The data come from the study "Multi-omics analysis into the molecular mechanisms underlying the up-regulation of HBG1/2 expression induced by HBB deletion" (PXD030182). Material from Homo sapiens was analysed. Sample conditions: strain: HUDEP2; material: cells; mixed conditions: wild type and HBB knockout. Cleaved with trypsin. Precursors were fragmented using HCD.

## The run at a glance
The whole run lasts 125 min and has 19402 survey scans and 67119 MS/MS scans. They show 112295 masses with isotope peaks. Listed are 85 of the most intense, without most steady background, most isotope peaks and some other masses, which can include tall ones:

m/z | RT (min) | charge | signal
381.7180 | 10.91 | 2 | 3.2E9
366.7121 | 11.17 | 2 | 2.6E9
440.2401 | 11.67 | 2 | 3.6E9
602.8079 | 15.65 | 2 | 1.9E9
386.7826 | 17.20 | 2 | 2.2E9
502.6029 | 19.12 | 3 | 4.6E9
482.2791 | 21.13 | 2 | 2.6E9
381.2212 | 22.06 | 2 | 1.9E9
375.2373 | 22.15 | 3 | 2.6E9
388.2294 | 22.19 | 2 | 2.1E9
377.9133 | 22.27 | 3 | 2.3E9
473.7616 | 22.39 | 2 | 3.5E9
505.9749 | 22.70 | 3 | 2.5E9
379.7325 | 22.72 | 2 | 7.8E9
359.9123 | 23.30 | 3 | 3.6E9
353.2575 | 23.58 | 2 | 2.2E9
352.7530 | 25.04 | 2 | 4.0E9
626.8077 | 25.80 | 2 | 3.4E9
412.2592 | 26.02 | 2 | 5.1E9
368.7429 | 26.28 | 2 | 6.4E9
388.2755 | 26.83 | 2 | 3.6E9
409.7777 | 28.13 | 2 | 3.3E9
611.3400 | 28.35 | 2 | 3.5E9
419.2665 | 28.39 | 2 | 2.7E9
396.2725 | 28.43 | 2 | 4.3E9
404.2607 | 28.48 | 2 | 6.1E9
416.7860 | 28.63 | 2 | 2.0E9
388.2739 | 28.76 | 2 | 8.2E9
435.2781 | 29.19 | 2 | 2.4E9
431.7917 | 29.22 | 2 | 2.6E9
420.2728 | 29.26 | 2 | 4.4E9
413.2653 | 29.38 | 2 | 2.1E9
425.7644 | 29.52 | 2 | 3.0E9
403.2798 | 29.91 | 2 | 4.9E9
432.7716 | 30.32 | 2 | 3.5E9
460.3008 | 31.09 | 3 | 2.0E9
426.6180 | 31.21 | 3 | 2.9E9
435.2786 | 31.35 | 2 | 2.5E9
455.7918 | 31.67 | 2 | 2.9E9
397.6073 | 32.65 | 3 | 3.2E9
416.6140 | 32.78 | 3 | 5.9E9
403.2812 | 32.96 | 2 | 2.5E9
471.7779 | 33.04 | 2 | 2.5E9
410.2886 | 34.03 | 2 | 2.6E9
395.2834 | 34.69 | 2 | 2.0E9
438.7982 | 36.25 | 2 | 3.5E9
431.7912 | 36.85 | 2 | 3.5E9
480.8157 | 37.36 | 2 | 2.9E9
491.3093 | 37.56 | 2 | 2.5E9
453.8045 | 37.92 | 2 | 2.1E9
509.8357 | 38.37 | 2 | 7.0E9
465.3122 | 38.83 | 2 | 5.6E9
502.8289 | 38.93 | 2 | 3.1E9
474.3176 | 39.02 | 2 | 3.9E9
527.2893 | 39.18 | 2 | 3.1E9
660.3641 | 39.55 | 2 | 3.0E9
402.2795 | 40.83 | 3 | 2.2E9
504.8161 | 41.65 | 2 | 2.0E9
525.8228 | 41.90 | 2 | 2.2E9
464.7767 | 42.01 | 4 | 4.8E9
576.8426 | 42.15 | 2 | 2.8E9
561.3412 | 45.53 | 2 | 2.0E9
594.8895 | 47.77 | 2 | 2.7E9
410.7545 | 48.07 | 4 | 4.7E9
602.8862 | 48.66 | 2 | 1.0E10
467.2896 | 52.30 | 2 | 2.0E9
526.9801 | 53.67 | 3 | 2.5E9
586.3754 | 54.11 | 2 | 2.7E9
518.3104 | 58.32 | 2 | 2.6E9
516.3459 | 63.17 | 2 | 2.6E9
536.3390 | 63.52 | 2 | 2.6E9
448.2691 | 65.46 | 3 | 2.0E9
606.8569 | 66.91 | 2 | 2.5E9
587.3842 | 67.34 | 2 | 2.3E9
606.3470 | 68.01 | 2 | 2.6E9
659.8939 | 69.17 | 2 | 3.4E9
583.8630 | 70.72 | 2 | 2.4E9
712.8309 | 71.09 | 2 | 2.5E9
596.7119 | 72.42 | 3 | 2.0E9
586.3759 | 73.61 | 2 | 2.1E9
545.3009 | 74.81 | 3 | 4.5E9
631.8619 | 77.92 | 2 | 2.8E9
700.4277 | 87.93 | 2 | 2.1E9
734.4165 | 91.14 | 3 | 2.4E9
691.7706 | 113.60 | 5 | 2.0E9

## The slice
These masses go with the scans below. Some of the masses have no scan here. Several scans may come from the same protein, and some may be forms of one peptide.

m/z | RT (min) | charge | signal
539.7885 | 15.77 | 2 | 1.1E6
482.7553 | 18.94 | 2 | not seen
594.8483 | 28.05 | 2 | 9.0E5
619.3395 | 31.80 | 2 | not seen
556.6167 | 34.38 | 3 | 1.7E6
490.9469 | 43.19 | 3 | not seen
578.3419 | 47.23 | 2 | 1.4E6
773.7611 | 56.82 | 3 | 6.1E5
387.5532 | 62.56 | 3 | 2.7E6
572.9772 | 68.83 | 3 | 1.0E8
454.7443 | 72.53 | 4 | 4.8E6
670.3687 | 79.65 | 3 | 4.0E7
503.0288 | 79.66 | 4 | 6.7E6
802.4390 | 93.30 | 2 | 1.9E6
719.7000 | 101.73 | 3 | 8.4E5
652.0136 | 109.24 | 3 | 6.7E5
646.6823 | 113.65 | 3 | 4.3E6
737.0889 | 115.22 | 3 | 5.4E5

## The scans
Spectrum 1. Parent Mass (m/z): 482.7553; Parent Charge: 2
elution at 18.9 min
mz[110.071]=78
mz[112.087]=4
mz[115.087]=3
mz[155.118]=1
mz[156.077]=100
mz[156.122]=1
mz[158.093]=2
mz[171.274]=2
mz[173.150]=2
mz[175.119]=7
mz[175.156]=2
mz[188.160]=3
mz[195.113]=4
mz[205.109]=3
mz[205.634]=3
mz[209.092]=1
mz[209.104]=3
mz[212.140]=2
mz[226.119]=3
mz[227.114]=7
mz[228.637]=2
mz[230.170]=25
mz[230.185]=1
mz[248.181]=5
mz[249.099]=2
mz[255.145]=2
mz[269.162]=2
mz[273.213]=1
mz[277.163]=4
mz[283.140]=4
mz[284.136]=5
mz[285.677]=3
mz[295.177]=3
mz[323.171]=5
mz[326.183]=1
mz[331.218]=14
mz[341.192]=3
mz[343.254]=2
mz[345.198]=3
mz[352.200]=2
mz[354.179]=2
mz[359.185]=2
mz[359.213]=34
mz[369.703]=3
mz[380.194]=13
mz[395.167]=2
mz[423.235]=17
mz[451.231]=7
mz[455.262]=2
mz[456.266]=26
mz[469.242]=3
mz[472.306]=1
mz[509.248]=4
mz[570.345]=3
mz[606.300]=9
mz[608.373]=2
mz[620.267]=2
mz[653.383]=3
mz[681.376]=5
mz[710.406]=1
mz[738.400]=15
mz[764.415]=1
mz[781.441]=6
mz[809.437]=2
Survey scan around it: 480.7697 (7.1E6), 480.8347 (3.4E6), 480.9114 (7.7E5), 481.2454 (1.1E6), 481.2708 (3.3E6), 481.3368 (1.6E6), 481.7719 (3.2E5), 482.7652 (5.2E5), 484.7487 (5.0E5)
Top hit: [TMT6plex]-EPPQGAH
Assignment confidence: fairly high
Protein: Dihydrofolate reductase (DHFR, P00374) (or a close relative)
Peak identities: 156.077: y1, 227.114: y2, 284.136: y3, 509.248: y5, 606.300: y6, 359.213: b1, 456.266: b2, 681.376: b4, 738.400: b5, 809.437: b6, 209.104: y2-H2O, 395.167: y4-NH3, 331.218: a1, 653.383: a4, 710.406: a5, 781.441: a6, 195.113: internal-PP, 226.119: internal-PQ, 283.140: internal-PQG, 323.171: internal-PPQ, 354.179: internal-PQGA, 380.194: internal-PPQG, 451.231: internal-PPQGA, 110.071: imm(H), 230.170: intact tag

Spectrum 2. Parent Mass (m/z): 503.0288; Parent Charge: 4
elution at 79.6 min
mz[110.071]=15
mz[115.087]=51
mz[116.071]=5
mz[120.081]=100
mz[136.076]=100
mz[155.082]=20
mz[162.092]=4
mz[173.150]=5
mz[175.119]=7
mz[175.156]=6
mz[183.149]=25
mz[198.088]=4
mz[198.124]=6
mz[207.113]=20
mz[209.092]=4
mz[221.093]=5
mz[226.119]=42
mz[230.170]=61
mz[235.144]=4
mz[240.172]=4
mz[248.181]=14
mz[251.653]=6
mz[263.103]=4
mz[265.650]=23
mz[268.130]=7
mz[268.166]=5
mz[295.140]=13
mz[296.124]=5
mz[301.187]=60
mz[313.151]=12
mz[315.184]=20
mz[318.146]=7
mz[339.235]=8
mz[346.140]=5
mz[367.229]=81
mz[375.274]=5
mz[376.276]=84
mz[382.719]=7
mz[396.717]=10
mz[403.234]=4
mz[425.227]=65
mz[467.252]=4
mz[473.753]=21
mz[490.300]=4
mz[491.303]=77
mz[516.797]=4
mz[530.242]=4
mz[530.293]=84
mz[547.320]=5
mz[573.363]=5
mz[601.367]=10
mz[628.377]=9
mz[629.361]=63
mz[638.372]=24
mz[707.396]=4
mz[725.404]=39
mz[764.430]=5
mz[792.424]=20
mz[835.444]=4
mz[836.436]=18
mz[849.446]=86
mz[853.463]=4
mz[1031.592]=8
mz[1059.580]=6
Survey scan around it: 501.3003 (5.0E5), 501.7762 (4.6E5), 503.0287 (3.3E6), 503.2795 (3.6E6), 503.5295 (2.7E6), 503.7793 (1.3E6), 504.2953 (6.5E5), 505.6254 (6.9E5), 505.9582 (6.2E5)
Top hit: [TMT6plex]-HYVYGPLPQSFDK[TMT6plex]
Assignment confidence: high
Protein: Cytochrome c oxidase subunit 4 isoform 1, mitochondrial (COX4I1, P13073)
Peak identities: 376.276: y1, 491.303: y2, 638.372: y3, 725.404: y4, 853.463: y5, 367.229: b1, 530.293: b2, 265.650: b2++, 629.361: b3, 315.184: b3++, 792.424: b4, 396.717: b4++, 849.446: b5, 425.227: b5++, 473.753: b6++, 1059.580: b7, 707.396: y4-H2O, 835.444: y5-H2O, 836.436: y5-NH3, 467.252: y6-NH3++, 339.235: a1, 601.367: a3, 764.430: a4, 1031.592: a7, 155.082: internal-GP, 198.124: internal-PQ-CO, 221.093: internal-YG, 226.119: internal-PQ, 263.103: internal-FD, 268.166: internal-GPL, 295.140: internal-PQS-H2O, 313.151: internal-PQS, 318.146: internal-YGP, 110.071: imm(H), 120.081: imm(F), 136.076: imm(Y), 230.170: intact tag

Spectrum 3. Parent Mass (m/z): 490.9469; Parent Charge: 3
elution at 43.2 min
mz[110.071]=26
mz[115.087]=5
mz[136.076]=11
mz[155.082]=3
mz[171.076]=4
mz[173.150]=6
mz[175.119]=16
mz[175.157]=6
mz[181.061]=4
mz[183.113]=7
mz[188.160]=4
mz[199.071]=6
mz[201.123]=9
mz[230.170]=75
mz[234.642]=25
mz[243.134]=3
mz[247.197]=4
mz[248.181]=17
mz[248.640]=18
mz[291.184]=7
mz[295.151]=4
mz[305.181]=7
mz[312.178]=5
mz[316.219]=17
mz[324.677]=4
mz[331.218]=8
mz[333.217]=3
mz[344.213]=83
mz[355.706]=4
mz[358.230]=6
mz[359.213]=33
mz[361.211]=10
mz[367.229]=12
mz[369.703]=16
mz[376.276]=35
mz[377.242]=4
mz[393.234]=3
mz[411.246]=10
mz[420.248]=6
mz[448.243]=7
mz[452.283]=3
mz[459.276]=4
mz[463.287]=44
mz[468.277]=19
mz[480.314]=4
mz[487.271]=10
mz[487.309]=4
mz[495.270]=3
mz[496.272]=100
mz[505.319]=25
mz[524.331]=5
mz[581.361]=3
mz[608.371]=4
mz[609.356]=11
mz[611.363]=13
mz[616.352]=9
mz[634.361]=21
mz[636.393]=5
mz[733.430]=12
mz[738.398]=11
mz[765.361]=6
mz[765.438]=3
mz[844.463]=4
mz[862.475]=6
Top hit: [TMT6plex]-EHIEVEEK[TMT6plex]
Assignment confidence: high
Protein: Centrosomal protein kizuna (KIZ, Q2M2Z5)
Peak identities: 376.276: y1, 505.319: y2, 634.361: y3, 733.430: y4, 862.475: y5, 359.213: b1, 496.272: b2, 248.640: b2++, 609.356: b3, 305.181: b3++, 738.398: b4, 369.703: b4++, 487.309: y2-H2O, 616.352: y3-H2O, 844.463: y5-H2O, 331.218: a1, 468.277: a2, 581.361: a3, 243.134: internal-IE, 110.071: imm(H), 230.170: intact tag

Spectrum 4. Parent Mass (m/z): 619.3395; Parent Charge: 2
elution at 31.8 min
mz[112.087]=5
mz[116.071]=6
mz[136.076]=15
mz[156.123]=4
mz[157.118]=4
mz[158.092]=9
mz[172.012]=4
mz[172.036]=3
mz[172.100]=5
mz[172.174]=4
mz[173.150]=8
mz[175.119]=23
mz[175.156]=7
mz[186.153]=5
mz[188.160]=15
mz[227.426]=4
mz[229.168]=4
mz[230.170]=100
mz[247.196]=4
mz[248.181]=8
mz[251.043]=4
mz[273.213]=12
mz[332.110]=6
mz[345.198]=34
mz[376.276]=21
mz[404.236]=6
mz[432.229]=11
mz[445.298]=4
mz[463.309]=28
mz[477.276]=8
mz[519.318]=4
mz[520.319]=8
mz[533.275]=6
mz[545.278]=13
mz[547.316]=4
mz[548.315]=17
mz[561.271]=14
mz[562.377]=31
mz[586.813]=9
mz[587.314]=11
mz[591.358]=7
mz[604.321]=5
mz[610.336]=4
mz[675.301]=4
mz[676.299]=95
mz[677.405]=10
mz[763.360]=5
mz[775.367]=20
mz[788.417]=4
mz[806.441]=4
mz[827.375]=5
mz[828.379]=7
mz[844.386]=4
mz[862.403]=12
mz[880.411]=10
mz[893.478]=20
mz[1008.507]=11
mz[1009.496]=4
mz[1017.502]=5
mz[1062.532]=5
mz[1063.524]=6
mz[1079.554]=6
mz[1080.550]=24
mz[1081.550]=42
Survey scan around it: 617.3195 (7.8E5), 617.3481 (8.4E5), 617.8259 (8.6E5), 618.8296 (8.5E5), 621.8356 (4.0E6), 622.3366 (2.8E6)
Top hit: [TMT6plex]-DSEDVSK[TMT6plex]
Assignment confidence: high
Protein: A-kinase anchor protein 12 (AKAP12, Q02952)
Peak identities: 376.276: y1, 463.309: y2, 562.377: y3, 677.405: y4, 806.441: y5, 893.478: y6, 345.198: b1, 432.229: b2, 561.271: b3, 676.299: b4, 775.367: b5, 862.403: b6, 445.298: y2-H2O, 844.386: b6-H2O, 404.236: a2, 533.275: a3, 610.336: precursor-H2O++, 332.110: internal-SED, 230.170: intact tag

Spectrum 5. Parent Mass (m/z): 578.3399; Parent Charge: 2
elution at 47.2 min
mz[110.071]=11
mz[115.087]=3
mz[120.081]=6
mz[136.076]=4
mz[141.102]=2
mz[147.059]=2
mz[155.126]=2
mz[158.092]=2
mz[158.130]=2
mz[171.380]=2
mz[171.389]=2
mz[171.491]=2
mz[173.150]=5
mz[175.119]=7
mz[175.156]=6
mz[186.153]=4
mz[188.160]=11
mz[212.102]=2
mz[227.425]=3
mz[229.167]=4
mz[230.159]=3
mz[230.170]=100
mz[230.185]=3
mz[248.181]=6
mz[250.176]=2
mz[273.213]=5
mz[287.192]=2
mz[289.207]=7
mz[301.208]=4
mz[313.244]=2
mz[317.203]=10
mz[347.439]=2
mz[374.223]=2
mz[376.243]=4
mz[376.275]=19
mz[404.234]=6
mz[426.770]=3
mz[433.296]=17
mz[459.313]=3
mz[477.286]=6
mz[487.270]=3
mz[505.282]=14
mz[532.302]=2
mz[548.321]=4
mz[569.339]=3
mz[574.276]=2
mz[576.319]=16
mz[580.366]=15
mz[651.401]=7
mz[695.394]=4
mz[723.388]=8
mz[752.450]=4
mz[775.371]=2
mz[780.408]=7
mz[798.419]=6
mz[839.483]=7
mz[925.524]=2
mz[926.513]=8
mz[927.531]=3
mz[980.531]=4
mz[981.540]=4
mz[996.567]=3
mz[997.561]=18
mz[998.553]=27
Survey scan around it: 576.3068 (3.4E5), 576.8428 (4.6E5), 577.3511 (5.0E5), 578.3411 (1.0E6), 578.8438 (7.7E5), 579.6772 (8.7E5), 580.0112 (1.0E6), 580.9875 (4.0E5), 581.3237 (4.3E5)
Top hit: [TMT6plex]-SSTAFGK[TMT6plex]
Assignment confidence: fairly high
Protein: PHD finger protein 20-like protein 1 (PHF20L1, A8MW92)
Peak identities: 376.275: y1, 433.296: y2, 580.366: y3, 651.401: y4, 752.450: y5, 839.483: y6, 317.203: b1, 404.234: b2, 505.282: b3, 576.319: b4, 723.388: b5, 780.408: b6, 487.270: b3-H2O, 289.207: a1, 376.243: a2, 477.286: a3, 548.321: a4, 695.394: a5, 569.339: precursor-H2O++, 120.081: imm(F), 230.170: intact tag

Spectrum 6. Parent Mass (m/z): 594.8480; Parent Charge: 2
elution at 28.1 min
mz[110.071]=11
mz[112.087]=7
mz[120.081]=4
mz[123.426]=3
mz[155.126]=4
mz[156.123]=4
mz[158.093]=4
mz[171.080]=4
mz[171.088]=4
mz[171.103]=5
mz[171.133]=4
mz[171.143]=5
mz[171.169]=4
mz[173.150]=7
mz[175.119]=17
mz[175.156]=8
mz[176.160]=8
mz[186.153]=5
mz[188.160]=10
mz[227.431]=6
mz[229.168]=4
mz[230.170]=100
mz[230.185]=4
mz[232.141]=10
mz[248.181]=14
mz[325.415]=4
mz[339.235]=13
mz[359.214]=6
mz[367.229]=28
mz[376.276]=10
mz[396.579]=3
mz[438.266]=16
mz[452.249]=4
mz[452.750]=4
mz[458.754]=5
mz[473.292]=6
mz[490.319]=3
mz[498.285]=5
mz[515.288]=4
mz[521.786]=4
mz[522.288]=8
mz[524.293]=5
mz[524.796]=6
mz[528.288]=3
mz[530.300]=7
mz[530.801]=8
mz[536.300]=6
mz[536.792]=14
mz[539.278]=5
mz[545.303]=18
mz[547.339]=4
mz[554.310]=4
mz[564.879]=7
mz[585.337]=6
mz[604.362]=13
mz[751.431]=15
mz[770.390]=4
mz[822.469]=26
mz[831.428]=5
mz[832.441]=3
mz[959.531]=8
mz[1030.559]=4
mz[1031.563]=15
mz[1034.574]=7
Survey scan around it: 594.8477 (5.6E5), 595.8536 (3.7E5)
Top hit: [TMT6plex]-HAFGGNK[TMT6plex]
Assignment confidence: high
Protein: ATP-dependent RNA helicase DHX8 (DHX8, Q14562)
Peak identities: 376.276: y1, 490.319: y2, 547.339: y3, 604.362: y4, 751.431: y5, 822.469: y6, 367.229: b1, 438.266: b2, 585.337: b3, 473.292: y2-NH3, 339.235: a1, 110.071: imm(H), 120.081: imm(F), 230.170: intact tag

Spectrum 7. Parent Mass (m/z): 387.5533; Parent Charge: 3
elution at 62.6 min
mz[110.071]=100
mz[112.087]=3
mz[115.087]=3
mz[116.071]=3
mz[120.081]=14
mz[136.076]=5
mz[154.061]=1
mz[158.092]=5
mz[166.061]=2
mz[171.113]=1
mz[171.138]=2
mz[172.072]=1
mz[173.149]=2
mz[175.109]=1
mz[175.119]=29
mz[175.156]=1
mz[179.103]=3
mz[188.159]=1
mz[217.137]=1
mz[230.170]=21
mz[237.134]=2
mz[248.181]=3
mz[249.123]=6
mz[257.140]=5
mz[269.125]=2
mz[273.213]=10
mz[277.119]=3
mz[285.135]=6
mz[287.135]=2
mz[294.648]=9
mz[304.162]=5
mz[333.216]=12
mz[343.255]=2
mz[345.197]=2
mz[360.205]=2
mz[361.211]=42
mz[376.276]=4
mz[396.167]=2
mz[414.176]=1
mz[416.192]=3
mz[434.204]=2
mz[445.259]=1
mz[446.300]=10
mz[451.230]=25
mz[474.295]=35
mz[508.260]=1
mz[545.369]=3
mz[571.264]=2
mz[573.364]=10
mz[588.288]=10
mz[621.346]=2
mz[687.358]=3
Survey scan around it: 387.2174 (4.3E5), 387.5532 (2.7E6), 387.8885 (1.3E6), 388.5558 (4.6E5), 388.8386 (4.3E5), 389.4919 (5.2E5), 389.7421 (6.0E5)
Top hit: [TMT6plex]-MLVHFER
Assignment confidence: high
Protein: PHD finger protein 20-like protein 1 (PHF20L1, A8MW92)
Peak identities: 175.119: y1, 304.162: y2, 451.230: y3, 588.288: y4, 294.648: y4++, 687.358: y5, 361.211: b1, 474.295: b2, 573.364: b3, 158.092: y1-NH3, 287.135: y2-NH3, 434.204: y3-NH3, 571.264: y4-NH3, 333.216: a1, 446.300: a2, 545.369: a3, 237.134: internal-VH, 249.123: internal-FE-CO, 257.140: internal-HF-CO, 277.119: internal-FE, 285.135: internal-HF, 396.167: internal-HFE-H2O, 414.176: internal-HFE, 110.071: imm(H), 112.087: imm(R-NH3), 120.081: imm(F), 230.170: intact tag

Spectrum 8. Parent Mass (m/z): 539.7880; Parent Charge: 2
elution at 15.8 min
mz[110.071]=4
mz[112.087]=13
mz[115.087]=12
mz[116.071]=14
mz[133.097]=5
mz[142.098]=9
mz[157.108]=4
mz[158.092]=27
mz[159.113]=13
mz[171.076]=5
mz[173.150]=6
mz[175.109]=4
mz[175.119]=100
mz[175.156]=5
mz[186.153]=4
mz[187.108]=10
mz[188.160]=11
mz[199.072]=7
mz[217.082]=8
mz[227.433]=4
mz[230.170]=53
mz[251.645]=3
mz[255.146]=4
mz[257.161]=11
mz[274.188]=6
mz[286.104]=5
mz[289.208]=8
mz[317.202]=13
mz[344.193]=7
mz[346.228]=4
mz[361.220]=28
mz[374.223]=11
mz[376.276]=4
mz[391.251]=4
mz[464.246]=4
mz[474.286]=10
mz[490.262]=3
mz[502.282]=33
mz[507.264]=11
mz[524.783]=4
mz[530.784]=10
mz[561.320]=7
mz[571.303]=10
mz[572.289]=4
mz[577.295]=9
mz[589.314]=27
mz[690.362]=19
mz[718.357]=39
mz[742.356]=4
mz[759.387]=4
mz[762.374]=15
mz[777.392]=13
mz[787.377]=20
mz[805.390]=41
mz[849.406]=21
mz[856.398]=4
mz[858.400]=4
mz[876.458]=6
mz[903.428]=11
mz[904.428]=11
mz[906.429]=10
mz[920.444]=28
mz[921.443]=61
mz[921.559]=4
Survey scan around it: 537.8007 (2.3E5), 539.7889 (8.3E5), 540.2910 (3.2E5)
Top hit: [TMT6plex]-SGQSESVR
Assignment confidence: high
Protein: GATOR2 complex protein WDR24 (WDR24, Q96S15)
Peak identities: 175.119: y1, 274.188: y2, 361.220: y3, 490.262: y4, 577.295: y5, 762.374: y7, 317.202: b1, 374.223: b2, 502.282: b3, 589.314: b4, 718.357: b5, 805.390: b6, 157.108: y1-H2O, 158.092: y1-NH3, 257.161: y2-NH3, 344.193: y3-NH3, 571.303: b4-H2O, 572.289: b4-NH3, 787.377: b6-H2O, 289.208: a1, 346.228: a2, 474.286: a3, 561.320: a4, 690.362: a5, 777.392: a6, 530.784: precursor-H2O++, 159.113: internal-SV-CO, 187.108: internal-SV, 199.072: internal-SE-H2O, 217.082: internal-SE, 112.087: imm(R-NH3), 230.170: intact tag

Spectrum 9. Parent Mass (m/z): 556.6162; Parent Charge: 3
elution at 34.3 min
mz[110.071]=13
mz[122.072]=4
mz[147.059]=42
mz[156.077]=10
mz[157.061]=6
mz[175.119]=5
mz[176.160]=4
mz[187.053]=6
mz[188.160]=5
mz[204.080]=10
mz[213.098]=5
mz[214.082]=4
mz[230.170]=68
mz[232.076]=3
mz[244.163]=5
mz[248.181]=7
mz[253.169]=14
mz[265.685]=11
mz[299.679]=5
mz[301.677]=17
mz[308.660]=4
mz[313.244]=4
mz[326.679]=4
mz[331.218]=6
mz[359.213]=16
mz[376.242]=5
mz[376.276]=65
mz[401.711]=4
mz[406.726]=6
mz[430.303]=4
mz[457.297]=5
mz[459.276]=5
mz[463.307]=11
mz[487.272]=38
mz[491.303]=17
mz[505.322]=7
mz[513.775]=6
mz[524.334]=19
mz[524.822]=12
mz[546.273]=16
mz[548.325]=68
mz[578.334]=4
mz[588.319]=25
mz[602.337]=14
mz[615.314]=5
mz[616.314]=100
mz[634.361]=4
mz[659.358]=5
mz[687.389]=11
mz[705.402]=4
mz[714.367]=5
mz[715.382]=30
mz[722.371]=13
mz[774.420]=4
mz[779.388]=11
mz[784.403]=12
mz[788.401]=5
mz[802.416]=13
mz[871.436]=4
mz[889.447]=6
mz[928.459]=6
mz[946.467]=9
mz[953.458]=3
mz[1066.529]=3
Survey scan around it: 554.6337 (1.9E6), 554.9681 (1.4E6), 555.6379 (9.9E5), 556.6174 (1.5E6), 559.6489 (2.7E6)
Top hit: [+229.1629]-EQEVSSGC[+71.0371]GDK[+229.1629]
Assignment confidence: fairly high
Protein: Centrosomal protein kizuna (KIZ, Q2M2Z5)
Peak identities: 376.276: y1, 491.303: y2, 548.325: y3, 722.371: y4, 779.388: y5, 953.458: y7, 359.213: b1, 487.272: b2, 616.314: b3, 715.382: b4, 802.416: b5, 889.447: b6, 946.467: b7, 784.403: b5-H2O, 871.436: b6-H2O, 928.459: b7-H2O, 331.218: a1, 459.276: a2, 588.319: a3, 687.389: a4, 774.420: a5, 204.080: internal-GC[+71.0371]-CO, 232.076: internal-GC[+71.0371], 230.170: intact tag

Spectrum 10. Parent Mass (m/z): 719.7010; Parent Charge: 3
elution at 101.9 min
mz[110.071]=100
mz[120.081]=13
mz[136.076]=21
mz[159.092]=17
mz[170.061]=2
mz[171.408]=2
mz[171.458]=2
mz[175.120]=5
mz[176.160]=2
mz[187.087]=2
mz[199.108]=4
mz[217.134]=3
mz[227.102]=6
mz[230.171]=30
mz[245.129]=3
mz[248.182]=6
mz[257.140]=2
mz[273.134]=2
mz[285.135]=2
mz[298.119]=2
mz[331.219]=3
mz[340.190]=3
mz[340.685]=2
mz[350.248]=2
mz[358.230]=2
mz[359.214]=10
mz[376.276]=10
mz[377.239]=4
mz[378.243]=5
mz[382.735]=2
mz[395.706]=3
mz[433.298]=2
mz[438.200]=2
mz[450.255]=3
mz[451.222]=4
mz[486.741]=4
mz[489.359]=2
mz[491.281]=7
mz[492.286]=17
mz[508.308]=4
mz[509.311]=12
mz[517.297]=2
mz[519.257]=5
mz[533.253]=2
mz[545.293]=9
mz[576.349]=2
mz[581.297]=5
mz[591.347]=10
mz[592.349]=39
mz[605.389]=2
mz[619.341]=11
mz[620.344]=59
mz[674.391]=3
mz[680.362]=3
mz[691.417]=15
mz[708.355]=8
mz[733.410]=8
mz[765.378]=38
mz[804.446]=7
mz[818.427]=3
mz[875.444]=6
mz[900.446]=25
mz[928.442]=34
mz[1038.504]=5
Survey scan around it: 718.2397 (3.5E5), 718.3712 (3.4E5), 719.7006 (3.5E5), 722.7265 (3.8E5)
Top hit: [+229.1629]-QFDLAWQYGPC[+71.0371]TGITR with an M+1 precursor
Assignment confidence: low
Protein: DNA polymerase delta subunit 4 (POLD4, Q9HCU8), if the peptide is right
Peak identities: 175.120: y1, 818.427: y7, 875.444: y8, 1038.504: y9, 358.230: b1, 733.410: b4, 804.446: b5, 120.081: imm(F), 136.076: imm(Y), 159.092: imm(W), 230.171: intact tag

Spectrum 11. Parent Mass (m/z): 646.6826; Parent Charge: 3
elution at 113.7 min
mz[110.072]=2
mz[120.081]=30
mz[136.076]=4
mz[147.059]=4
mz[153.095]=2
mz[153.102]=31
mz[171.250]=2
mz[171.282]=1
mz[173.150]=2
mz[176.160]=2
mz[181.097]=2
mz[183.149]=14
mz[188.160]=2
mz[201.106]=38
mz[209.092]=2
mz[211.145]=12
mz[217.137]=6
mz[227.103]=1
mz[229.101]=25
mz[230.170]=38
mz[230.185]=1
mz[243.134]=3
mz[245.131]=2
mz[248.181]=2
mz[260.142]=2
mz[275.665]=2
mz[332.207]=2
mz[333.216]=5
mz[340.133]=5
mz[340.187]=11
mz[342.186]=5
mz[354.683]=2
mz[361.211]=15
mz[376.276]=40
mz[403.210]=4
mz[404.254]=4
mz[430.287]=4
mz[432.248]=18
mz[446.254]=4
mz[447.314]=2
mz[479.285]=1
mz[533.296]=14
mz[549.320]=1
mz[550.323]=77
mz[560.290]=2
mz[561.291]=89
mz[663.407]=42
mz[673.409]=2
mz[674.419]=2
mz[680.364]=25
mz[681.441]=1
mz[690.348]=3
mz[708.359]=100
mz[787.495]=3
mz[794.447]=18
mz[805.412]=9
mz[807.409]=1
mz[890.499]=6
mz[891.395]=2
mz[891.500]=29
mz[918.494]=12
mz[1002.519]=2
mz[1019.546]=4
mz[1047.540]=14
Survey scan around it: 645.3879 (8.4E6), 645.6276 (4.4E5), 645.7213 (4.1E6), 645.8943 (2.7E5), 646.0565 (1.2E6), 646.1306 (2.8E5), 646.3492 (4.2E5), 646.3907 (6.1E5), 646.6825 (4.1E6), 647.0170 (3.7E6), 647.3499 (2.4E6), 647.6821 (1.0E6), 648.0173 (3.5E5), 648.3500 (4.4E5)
Top hit: [+229.1629]-MAEFPLEPMLC[+71.0371]K[+229.1629]
Assignment confidence: fairly high
Protein: ATP-dependent RNA helicase DHX8 (DHX8, Q14562)
Peak identities: 376.276: y1, 550.323: y2, 275.665: y2++, 663.407: y3, 332.207: y3++, 794.447: y4, 891.500: y5, 446.254: y5++, 361.211: b1, 432.248: b2, 561.291: b3, 708.359: b4, 805.412: b5, 918.494: b6, 1047.540: b7, 690.348: b4-H2O, 333.216: a1, 404.254: a2, 533.296: a3, 680.364: a4, 890.499: a6, 1019.546: a7, 183.149: internal-PL-CO, 201.106: internal-PM-CO, 209.092: internal-EP-H2O, 211.145: internal-PL, 227.103: internal-EP, 229.101: internal-PM, 243.134: internal-LE, 245.131: internal-FP, 340.187: internal-PLE, 342.186: internal-PML, 120.081: imm(F), 230.170: intact tag

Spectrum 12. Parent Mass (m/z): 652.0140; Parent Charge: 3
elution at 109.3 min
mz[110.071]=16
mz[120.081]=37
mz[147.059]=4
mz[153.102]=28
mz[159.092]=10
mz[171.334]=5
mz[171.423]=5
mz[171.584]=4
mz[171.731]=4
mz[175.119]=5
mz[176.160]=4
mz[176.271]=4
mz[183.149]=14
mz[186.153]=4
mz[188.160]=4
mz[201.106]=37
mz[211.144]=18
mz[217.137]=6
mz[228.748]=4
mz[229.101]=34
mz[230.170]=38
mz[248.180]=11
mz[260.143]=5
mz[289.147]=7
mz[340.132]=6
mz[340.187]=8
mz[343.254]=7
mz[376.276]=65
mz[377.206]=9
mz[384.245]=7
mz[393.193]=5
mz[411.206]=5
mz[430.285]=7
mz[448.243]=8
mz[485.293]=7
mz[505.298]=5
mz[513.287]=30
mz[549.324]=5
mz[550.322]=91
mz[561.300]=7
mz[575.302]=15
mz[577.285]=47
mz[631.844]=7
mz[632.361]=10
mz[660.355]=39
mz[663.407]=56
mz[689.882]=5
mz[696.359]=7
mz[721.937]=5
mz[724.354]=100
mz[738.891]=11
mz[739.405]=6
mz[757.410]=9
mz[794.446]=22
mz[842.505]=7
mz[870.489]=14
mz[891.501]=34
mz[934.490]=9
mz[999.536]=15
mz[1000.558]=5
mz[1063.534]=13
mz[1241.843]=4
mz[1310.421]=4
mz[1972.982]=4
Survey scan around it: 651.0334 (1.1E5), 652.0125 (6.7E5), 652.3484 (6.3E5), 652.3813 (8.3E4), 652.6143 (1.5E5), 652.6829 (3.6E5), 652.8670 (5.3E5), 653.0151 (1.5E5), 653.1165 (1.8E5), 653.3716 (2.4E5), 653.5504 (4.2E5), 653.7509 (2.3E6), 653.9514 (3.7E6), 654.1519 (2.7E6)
Against scan 11, the neutral mass is about 15.99 Da heavier. Shared peaks include scan 11's y1, y2, y3, y4 and y5. Moved by the same mass: scan 11's b1 to 377.206, b2 to 448.243, b3 to 577.285, b4 to 724.354, b6 to 934.490.
Top hit: [+229.1629]-M[+15.9949]AEFPLEPMLC[+71.0371]K[+229.1629]
Assignment confidence: fairly high
Protein: ATP-dependent RNA helicase DHX8 (DHX8, Q14562)
Peak identities: 376.276: y1, 550.322: y2, 663.407: y3, 794.446: y4, 891.501: y5, 377.206: b1, 448.243: b2, 577.285: b3, 724.354: b4, 934.490: b6, 1063.534: b7, 384.245: b2-CH4SO, 513.287: b3-CH4SO, 660.355: b4-CH4SO, 757.410: b5-CH4SO, 870.489: b6-CH4SO, 999.536: b7-CH4SO, 696.359: a4, 183.149: internal-PL-CO, 201.106: internal-PM-CO, 211.144: internal-PL, 229.101: internal-PM, 340.187: internal-PLE, 120.081: imm(F), 230.170: intact tag

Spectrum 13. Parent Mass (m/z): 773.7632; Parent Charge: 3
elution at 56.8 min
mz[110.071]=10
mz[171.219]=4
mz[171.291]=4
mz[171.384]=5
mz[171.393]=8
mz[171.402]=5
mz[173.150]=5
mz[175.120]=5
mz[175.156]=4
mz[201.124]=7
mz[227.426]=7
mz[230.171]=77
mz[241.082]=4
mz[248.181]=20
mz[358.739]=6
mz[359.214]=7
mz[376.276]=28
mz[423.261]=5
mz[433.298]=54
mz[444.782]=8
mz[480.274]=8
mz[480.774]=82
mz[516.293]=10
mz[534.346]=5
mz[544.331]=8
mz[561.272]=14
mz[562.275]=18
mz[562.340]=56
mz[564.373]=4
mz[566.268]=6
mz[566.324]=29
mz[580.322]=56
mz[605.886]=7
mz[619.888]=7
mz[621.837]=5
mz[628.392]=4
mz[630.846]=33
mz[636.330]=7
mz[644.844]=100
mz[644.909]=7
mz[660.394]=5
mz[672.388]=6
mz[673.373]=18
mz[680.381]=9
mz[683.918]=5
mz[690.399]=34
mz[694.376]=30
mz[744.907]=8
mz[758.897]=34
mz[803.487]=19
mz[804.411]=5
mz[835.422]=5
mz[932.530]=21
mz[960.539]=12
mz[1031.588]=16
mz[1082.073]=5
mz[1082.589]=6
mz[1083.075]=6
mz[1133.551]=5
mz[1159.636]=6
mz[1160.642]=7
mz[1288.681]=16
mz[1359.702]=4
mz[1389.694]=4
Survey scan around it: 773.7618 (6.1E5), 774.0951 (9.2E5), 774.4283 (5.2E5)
Top hit: [TMT6plex]-EK[TMT6plex]EDAQEVELQEGK[TMT6plex]
Assignment confidence: high
Protein: A-kinase anchor protein 12 (AKAP12, Q02952)
Peak identities: 376.276: y1, 433.298: y2, 562.340: y3, 690.399: y4, 803.487: y5, 932.530: y6, 1160.642: y8, 359.214: b1, 358.739: b2++, 423.261: b3++, 960.539: b4, 480.774: b4++, 1031.588: b5, 516.293: b5++, 1159.636: b6, 580.322: b6++, 1288.681: b7, 644.844: b7++, 694.376: b8++, 758.897: b9++, 544.331: y3-H2O, 672.388: y4-H2O, 673.373: y4-NH3, 636.330: b7-NH3++, 230.171: intact tag

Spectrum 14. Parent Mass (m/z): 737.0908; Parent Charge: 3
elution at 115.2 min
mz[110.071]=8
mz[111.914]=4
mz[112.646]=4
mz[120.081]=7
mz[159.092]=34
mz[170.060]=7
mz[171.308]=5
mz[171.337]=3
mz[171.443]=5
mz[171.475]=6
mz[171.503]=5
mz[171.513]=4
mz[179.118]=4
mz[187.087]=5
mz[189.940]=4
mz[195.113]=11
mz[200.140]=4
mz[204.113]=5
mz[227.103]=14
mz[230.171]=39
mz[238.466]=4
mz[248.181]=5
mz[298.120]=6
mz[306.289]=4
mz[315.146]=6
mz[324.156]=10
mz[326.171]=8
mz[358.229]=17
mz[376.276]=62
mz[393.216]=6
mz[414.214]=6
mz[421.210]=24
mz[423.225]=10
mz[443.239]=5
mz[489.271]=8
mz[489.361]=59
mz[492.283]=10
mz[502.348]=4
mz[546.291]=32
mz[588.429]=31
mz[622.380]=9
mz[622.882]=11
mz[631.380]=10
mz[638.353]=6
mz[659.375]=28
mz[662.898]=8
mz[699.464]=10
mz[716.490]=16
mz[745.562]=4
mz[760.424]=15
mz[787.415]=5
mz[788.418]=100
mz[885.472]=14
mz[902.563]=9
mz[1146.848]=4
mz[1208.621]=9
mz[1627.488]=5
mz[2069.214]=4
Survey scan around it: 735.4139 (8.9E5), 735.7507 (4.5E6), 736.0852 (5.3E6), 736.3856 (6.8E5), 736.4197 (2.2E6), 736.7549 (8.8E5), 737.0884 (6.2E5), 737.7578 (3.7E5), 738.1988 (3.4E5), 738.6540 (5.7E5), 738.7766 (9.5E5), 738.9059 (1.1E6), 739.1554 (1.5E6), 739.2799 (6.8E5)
Top hit: [TMT6plex]-QMGLEPPPEVWQVLK[TMT6plex]
Assignment confidence: high
Protein: DNA polymerase delta subunit 4 (POLD4, Q9HCU8)
Peak identities: 376.276: y1, 489.361: y2, 588.429: y3, 716.490: y4, 902.563: y5, 662.898: y9++, 358.229: b1, 489.271: b2, 546.291: b3, 659.375: b4, 788.418: b5, 885.472: b6, 1208.621: b9, 699.464: y4-NH3, 631.380: a4, 760.424: a5, 195.113: internal-PP, 227.103: internal-EP, 315.146: internal-WQ, 324.156: internal-EPP, 326.171: internal-PEV, 414.214: internal-VWQ, 421.210: internal-EPPP, 423.225: internal-PPEV, 159.092: imm(W), 230.171: intact tag

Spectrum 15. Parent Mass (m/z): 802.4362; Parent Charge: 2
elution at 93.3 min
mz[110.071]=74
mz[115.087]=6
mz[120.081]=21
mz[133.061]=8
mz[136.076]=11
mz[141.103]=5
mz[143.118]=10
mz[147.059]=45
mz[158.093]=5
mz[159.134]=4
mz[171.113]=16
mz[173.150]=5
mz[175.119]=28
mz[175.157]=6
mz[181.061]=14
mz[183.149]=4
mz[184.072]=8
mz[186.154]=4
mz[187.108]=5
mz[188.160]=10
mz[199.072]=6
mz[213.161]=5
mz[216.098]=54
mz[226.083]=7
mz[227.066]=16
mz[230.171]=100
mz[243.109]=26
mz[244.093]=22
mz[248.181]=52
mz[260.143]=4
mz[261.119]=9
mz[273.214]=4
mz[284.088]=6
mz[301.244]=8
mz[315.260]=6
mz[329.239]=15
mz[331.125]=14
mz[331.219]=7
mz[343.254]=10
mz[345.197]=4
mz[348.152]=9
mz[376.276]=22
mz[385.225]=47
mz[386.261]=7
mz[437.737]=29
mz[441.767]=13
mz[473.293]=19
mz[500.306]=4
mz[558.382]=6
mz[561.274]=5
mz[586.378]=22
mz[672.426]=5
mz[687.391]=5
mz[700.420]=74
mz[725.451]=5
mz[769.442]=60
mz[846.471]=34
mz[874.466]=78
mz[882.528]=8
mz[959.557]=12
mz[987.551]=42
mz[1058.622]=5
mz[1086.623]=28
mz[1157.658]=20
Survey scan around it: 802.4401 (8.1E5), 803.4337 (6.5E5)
Top hit: [+229.1629]-VGSLNC[+71.0371]IVAVSQN
Assignment confidence: fairly high
Protein: Dihydrofolate reductase (DHFR, P00374)
Peak identities: 133.061: y1, 261.119: y2, 348.152: y3, 329.239: b1, 386.261: b2, 473.293: b3, 586.378: b4, 700.420: b5, 874.466: b6, 987.551: b7, 1086.623: b8, 1157.658: b9, 243.109: y2-H2O, 244.093: y2-NH3, 331.125: y3-NH3, 301.244: a1, 558.382: a4, 672.426: a5, 846.471: a6, 959.557: a7, 1058.622: a8, 230.171: intact tag

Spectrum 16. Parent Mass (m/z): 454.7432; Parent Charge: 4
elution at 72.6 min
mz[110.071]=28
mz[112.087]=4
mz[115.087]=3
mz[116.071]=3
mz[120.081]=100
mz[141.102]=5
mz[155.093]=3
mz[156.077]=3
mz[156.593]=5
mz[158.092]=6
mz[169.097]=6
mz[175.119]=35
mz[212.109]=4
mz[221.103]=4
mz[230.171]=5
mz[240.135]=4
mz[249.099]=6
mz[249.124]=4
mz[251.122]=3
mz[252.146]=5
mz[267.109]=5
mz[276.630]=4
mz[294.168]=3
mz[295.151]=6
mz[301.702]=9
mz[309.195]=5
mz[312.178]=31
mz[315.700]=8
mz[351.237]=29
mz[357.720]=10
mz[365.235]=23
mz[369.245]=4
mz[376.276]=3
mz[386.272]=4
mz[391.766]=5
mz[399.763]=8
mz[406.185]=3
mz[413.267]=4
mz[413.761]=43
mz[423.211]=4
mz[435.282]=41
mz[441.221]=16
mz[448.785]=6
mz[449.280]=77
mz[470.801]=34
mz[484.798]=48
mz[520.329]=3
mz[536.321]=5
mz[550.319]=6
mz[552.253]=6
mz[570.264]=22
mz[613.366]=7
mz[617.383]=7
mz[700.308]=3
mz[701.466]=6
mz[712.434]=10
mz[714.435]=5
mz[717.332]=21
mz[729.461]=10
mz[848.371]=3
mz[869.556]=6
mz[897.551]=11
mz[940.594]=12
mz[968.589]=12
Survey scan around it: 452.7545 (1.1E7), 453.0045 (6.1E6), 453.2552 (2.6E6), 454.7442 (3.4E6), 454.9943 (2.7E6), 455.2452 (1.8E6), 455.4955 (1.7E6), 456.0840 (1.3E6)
Top hit: [TMT6plex]-RPFVPAAMFEEHR
Assignment confidence: high
Protein: GATOR2 complex protein WDR24 (WDR24, Q96S15)
Peak identities: 175.119: y1, 312.178: y2, 156.593: y2++, 441.221: y3, 570.264: y4, 717.332: y5, 848.371: y6, 386.272: b1, 315.700: b3++, 729.461: b4, 365.235: b4++, 413.761: b5++, 897.551: b6, 449.280: b6++, 968.589: b7, 484.798: b7++, 550.319: b8++, 158.092: y1-NH3, 294.168: y2-H2O, 295.151: y2-NH3, 423.211: y3-H2O, 212.109: y3-H2O++, 552.253: y4-H2O, 276.630: y4-H2O++, 700.308: y5-NH3, 613.366: b3-NH3, 712.434: b4-NH3, 701.466: a4, 869.556: a6, 940.594: a7, 141.102: internal-PA-CO, 169.097: internal-PA, 240.135: internal-PAA, 249.099: internal-EH-H2O, 267.109: internal-EH, 110.071: imm(H), 112.087: imm(R-NH3), 120.081: imm(F), 230.171: intact tag

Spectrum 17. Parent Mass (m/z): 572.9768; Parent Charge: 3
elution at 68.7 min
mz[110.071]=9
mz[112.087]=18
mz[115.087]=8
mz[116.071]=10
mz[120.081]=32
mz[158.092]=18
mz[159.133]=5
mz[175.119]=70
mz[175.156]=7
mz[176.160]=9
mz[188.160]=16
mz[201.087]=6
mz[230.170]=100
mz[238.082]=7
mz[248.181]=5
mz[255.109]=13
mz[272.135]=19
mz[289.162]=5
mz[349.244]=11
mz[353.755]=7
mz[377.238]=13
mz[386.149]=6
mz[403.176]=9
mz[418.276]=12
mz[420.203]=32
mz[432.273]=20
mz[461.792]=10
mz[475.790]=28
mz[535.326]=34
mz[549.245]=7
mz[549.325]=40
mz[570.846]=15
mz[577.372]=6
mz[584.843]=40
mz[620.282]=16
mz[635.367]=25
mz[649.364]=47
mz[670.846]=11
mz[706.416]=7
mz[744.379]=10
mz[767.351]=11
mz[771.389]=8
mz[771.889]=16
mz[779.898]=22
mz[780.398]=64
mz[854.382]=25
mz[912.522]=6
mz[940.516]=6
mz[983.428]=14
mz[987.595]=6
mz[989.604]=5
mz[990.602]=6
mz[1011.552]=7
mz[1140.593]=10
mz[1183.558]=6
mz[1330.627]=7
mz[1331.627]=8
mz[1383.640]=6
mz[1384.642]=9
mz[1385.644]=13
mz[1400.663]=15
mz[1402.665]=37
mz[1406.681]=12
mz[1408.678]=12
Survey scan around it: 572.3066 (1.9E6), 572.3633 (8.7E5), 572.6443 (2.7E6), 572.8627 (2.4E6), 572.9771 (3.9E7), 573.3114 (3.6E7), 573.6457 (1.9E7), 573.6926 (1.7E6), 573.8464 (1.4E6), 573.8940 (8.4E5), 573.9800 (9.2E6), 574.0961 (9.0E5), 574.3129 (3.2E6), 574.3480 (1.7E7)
Top hit: [TMT6plex]-FK[TMT6plex]ESFAEMNR
Assignment confidence: high
Protein: Cytochrome c oxidase subunit 4 isoform 1, mitochondrial (COX4I1, P13073)
Peak identities: 175.119: y1, 289.162: y2, 420.203: y3, 549.245: y4, 620.282: y5, 767.351: y6, 854.382: y7, 983.428: y8, 670.846: y9++, 377.238: b1, 432.273: b3++, 475.790: b4++, 549.325: b5++, 584.843: b6++, 649.364: b7++, 158.092: y1-NH3, 272.135: y2-NH3, 403.176: y3-NH3, 349.244: a1, 201.087: internal-AE, 112.087: imm(R-NH3), 120.081: imm(F), 230.170: intact tag

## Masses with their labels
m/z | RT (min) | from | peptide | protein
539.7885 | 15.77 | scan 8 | [TMT6plex]-SGQSESVR | WDR24
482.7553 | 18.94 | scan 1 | [TMT6plex]-EPPQGAH | DHFR (or a close relative)
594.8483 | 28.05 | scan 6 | [TMT6plex]-HAFGGNK[TMT6plex] | DHX8
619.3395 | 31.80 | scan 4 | [TMT6plex]-DSEDVSK[TMT6plex] | AKAP12
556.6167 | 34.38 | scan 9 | [+229.1629]-EQEVSSGC[+71.0371]GDK[+229.1629] | KIZ
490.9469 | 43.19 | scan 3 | [TMT6plex]-EHIEVEEK[TMT6plex] | KIZ
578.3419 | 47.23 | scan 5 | [TMT6plex]-SSTAFGK[TMT6plex] | PHF20L1
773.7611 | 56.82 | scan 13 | [TMT6plex]-EK[TMT6plex]EDAQEVELQEGK[TMT6plex] | AKAP12
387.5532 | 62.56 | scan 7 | [TMT6plex]-MLVHFER | PHF20L1
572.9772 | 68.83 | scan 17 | [TMT6plex]-FK[TMT6plex]ESFAEMNR | COX4I1
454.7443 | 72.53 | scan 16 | [TMT6plex]-RPFVPAAMFEEHR | WDR24
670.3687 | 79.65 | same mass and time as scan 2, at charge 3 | [TMT6plex]-HYVYGPLPQSFDK[TMT6plex] | COX4I1
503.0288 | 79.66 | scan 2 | [TMT6plex]-HYVYGPLPQSFDK[TMT6plex] | COX4I1
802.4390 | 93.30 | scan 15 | [+229.1629]-VGSLNC[+71.0371]IVAVSQN | DHFR
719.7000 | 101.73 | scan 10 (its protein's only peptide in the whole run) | [+229.1629]-QFDLAWQYGPC[+71.0371]TGITR with an M+1 precursor (uncertain) | POLD4, if the peptide is right (rests on one peptide)
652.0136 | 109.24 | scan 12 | [+229.1629]-M[+15.9949]AEFPLEPMLC[+71.0371]K[+229.1629] | DHX8
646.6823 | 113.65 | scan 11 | [+229.1629]-MAEFPLEPMLC[+71.0371]K[+229.1629] | DHX8
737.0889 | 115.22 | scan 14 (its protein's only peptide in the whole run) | [TMT6plex]-QMGLEPPPEVWQVLK[TMT6plex] | POLD4 (rests on one peptide)

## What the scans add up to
- Scans 1 and 15: 2 peptides of Dihydrofolate reductase (DHFR, P00374). These scans cover residues 2-14 and 82-88 of its 187 residues. 1 of the peptides could also come from a close relative.
- Scans 2 and 17: 2 peptides of Cytochrome c oxidase subunit 4 isoform 1, mitochondrial (COX4I1, P13073). These scans cover residues 86-95 and 123-135 of its 169 residues.
- Scans 3 and 9: 2 peptides of Centrosomal protein kizuna (KIZ, Q2M2Z5). These scans cover residues 307-314 and 536-546 of its 673 residues.
- Scans 4 and 13: 2 peptides of A-kinase anchor protein 12 (AKAP12, Q02952). These scans cover residues 111-117 and 1737-1750 of its 1782 residues.
- Scans 5 and 7: 2 peptides of PHD finger protein 20-like protein 1 (PHF20L1, A8MW92). These scans cover residues 43-49 and 541-547 of its 1017 residues.
- Scans 6, 11 and 12: 2 peptides of ATP-dependent RNA helicase DHX8 (DHX8, Q14562). These scans cover residues 541-547 and 980-991 of its 1220 residues.
- Scans 8 and 16: 2 peptides of GATOR2 complex protein WDR24 (WDR24, Q96S15). These scans cover residues 160-167 and 285-297 of its 790 residues.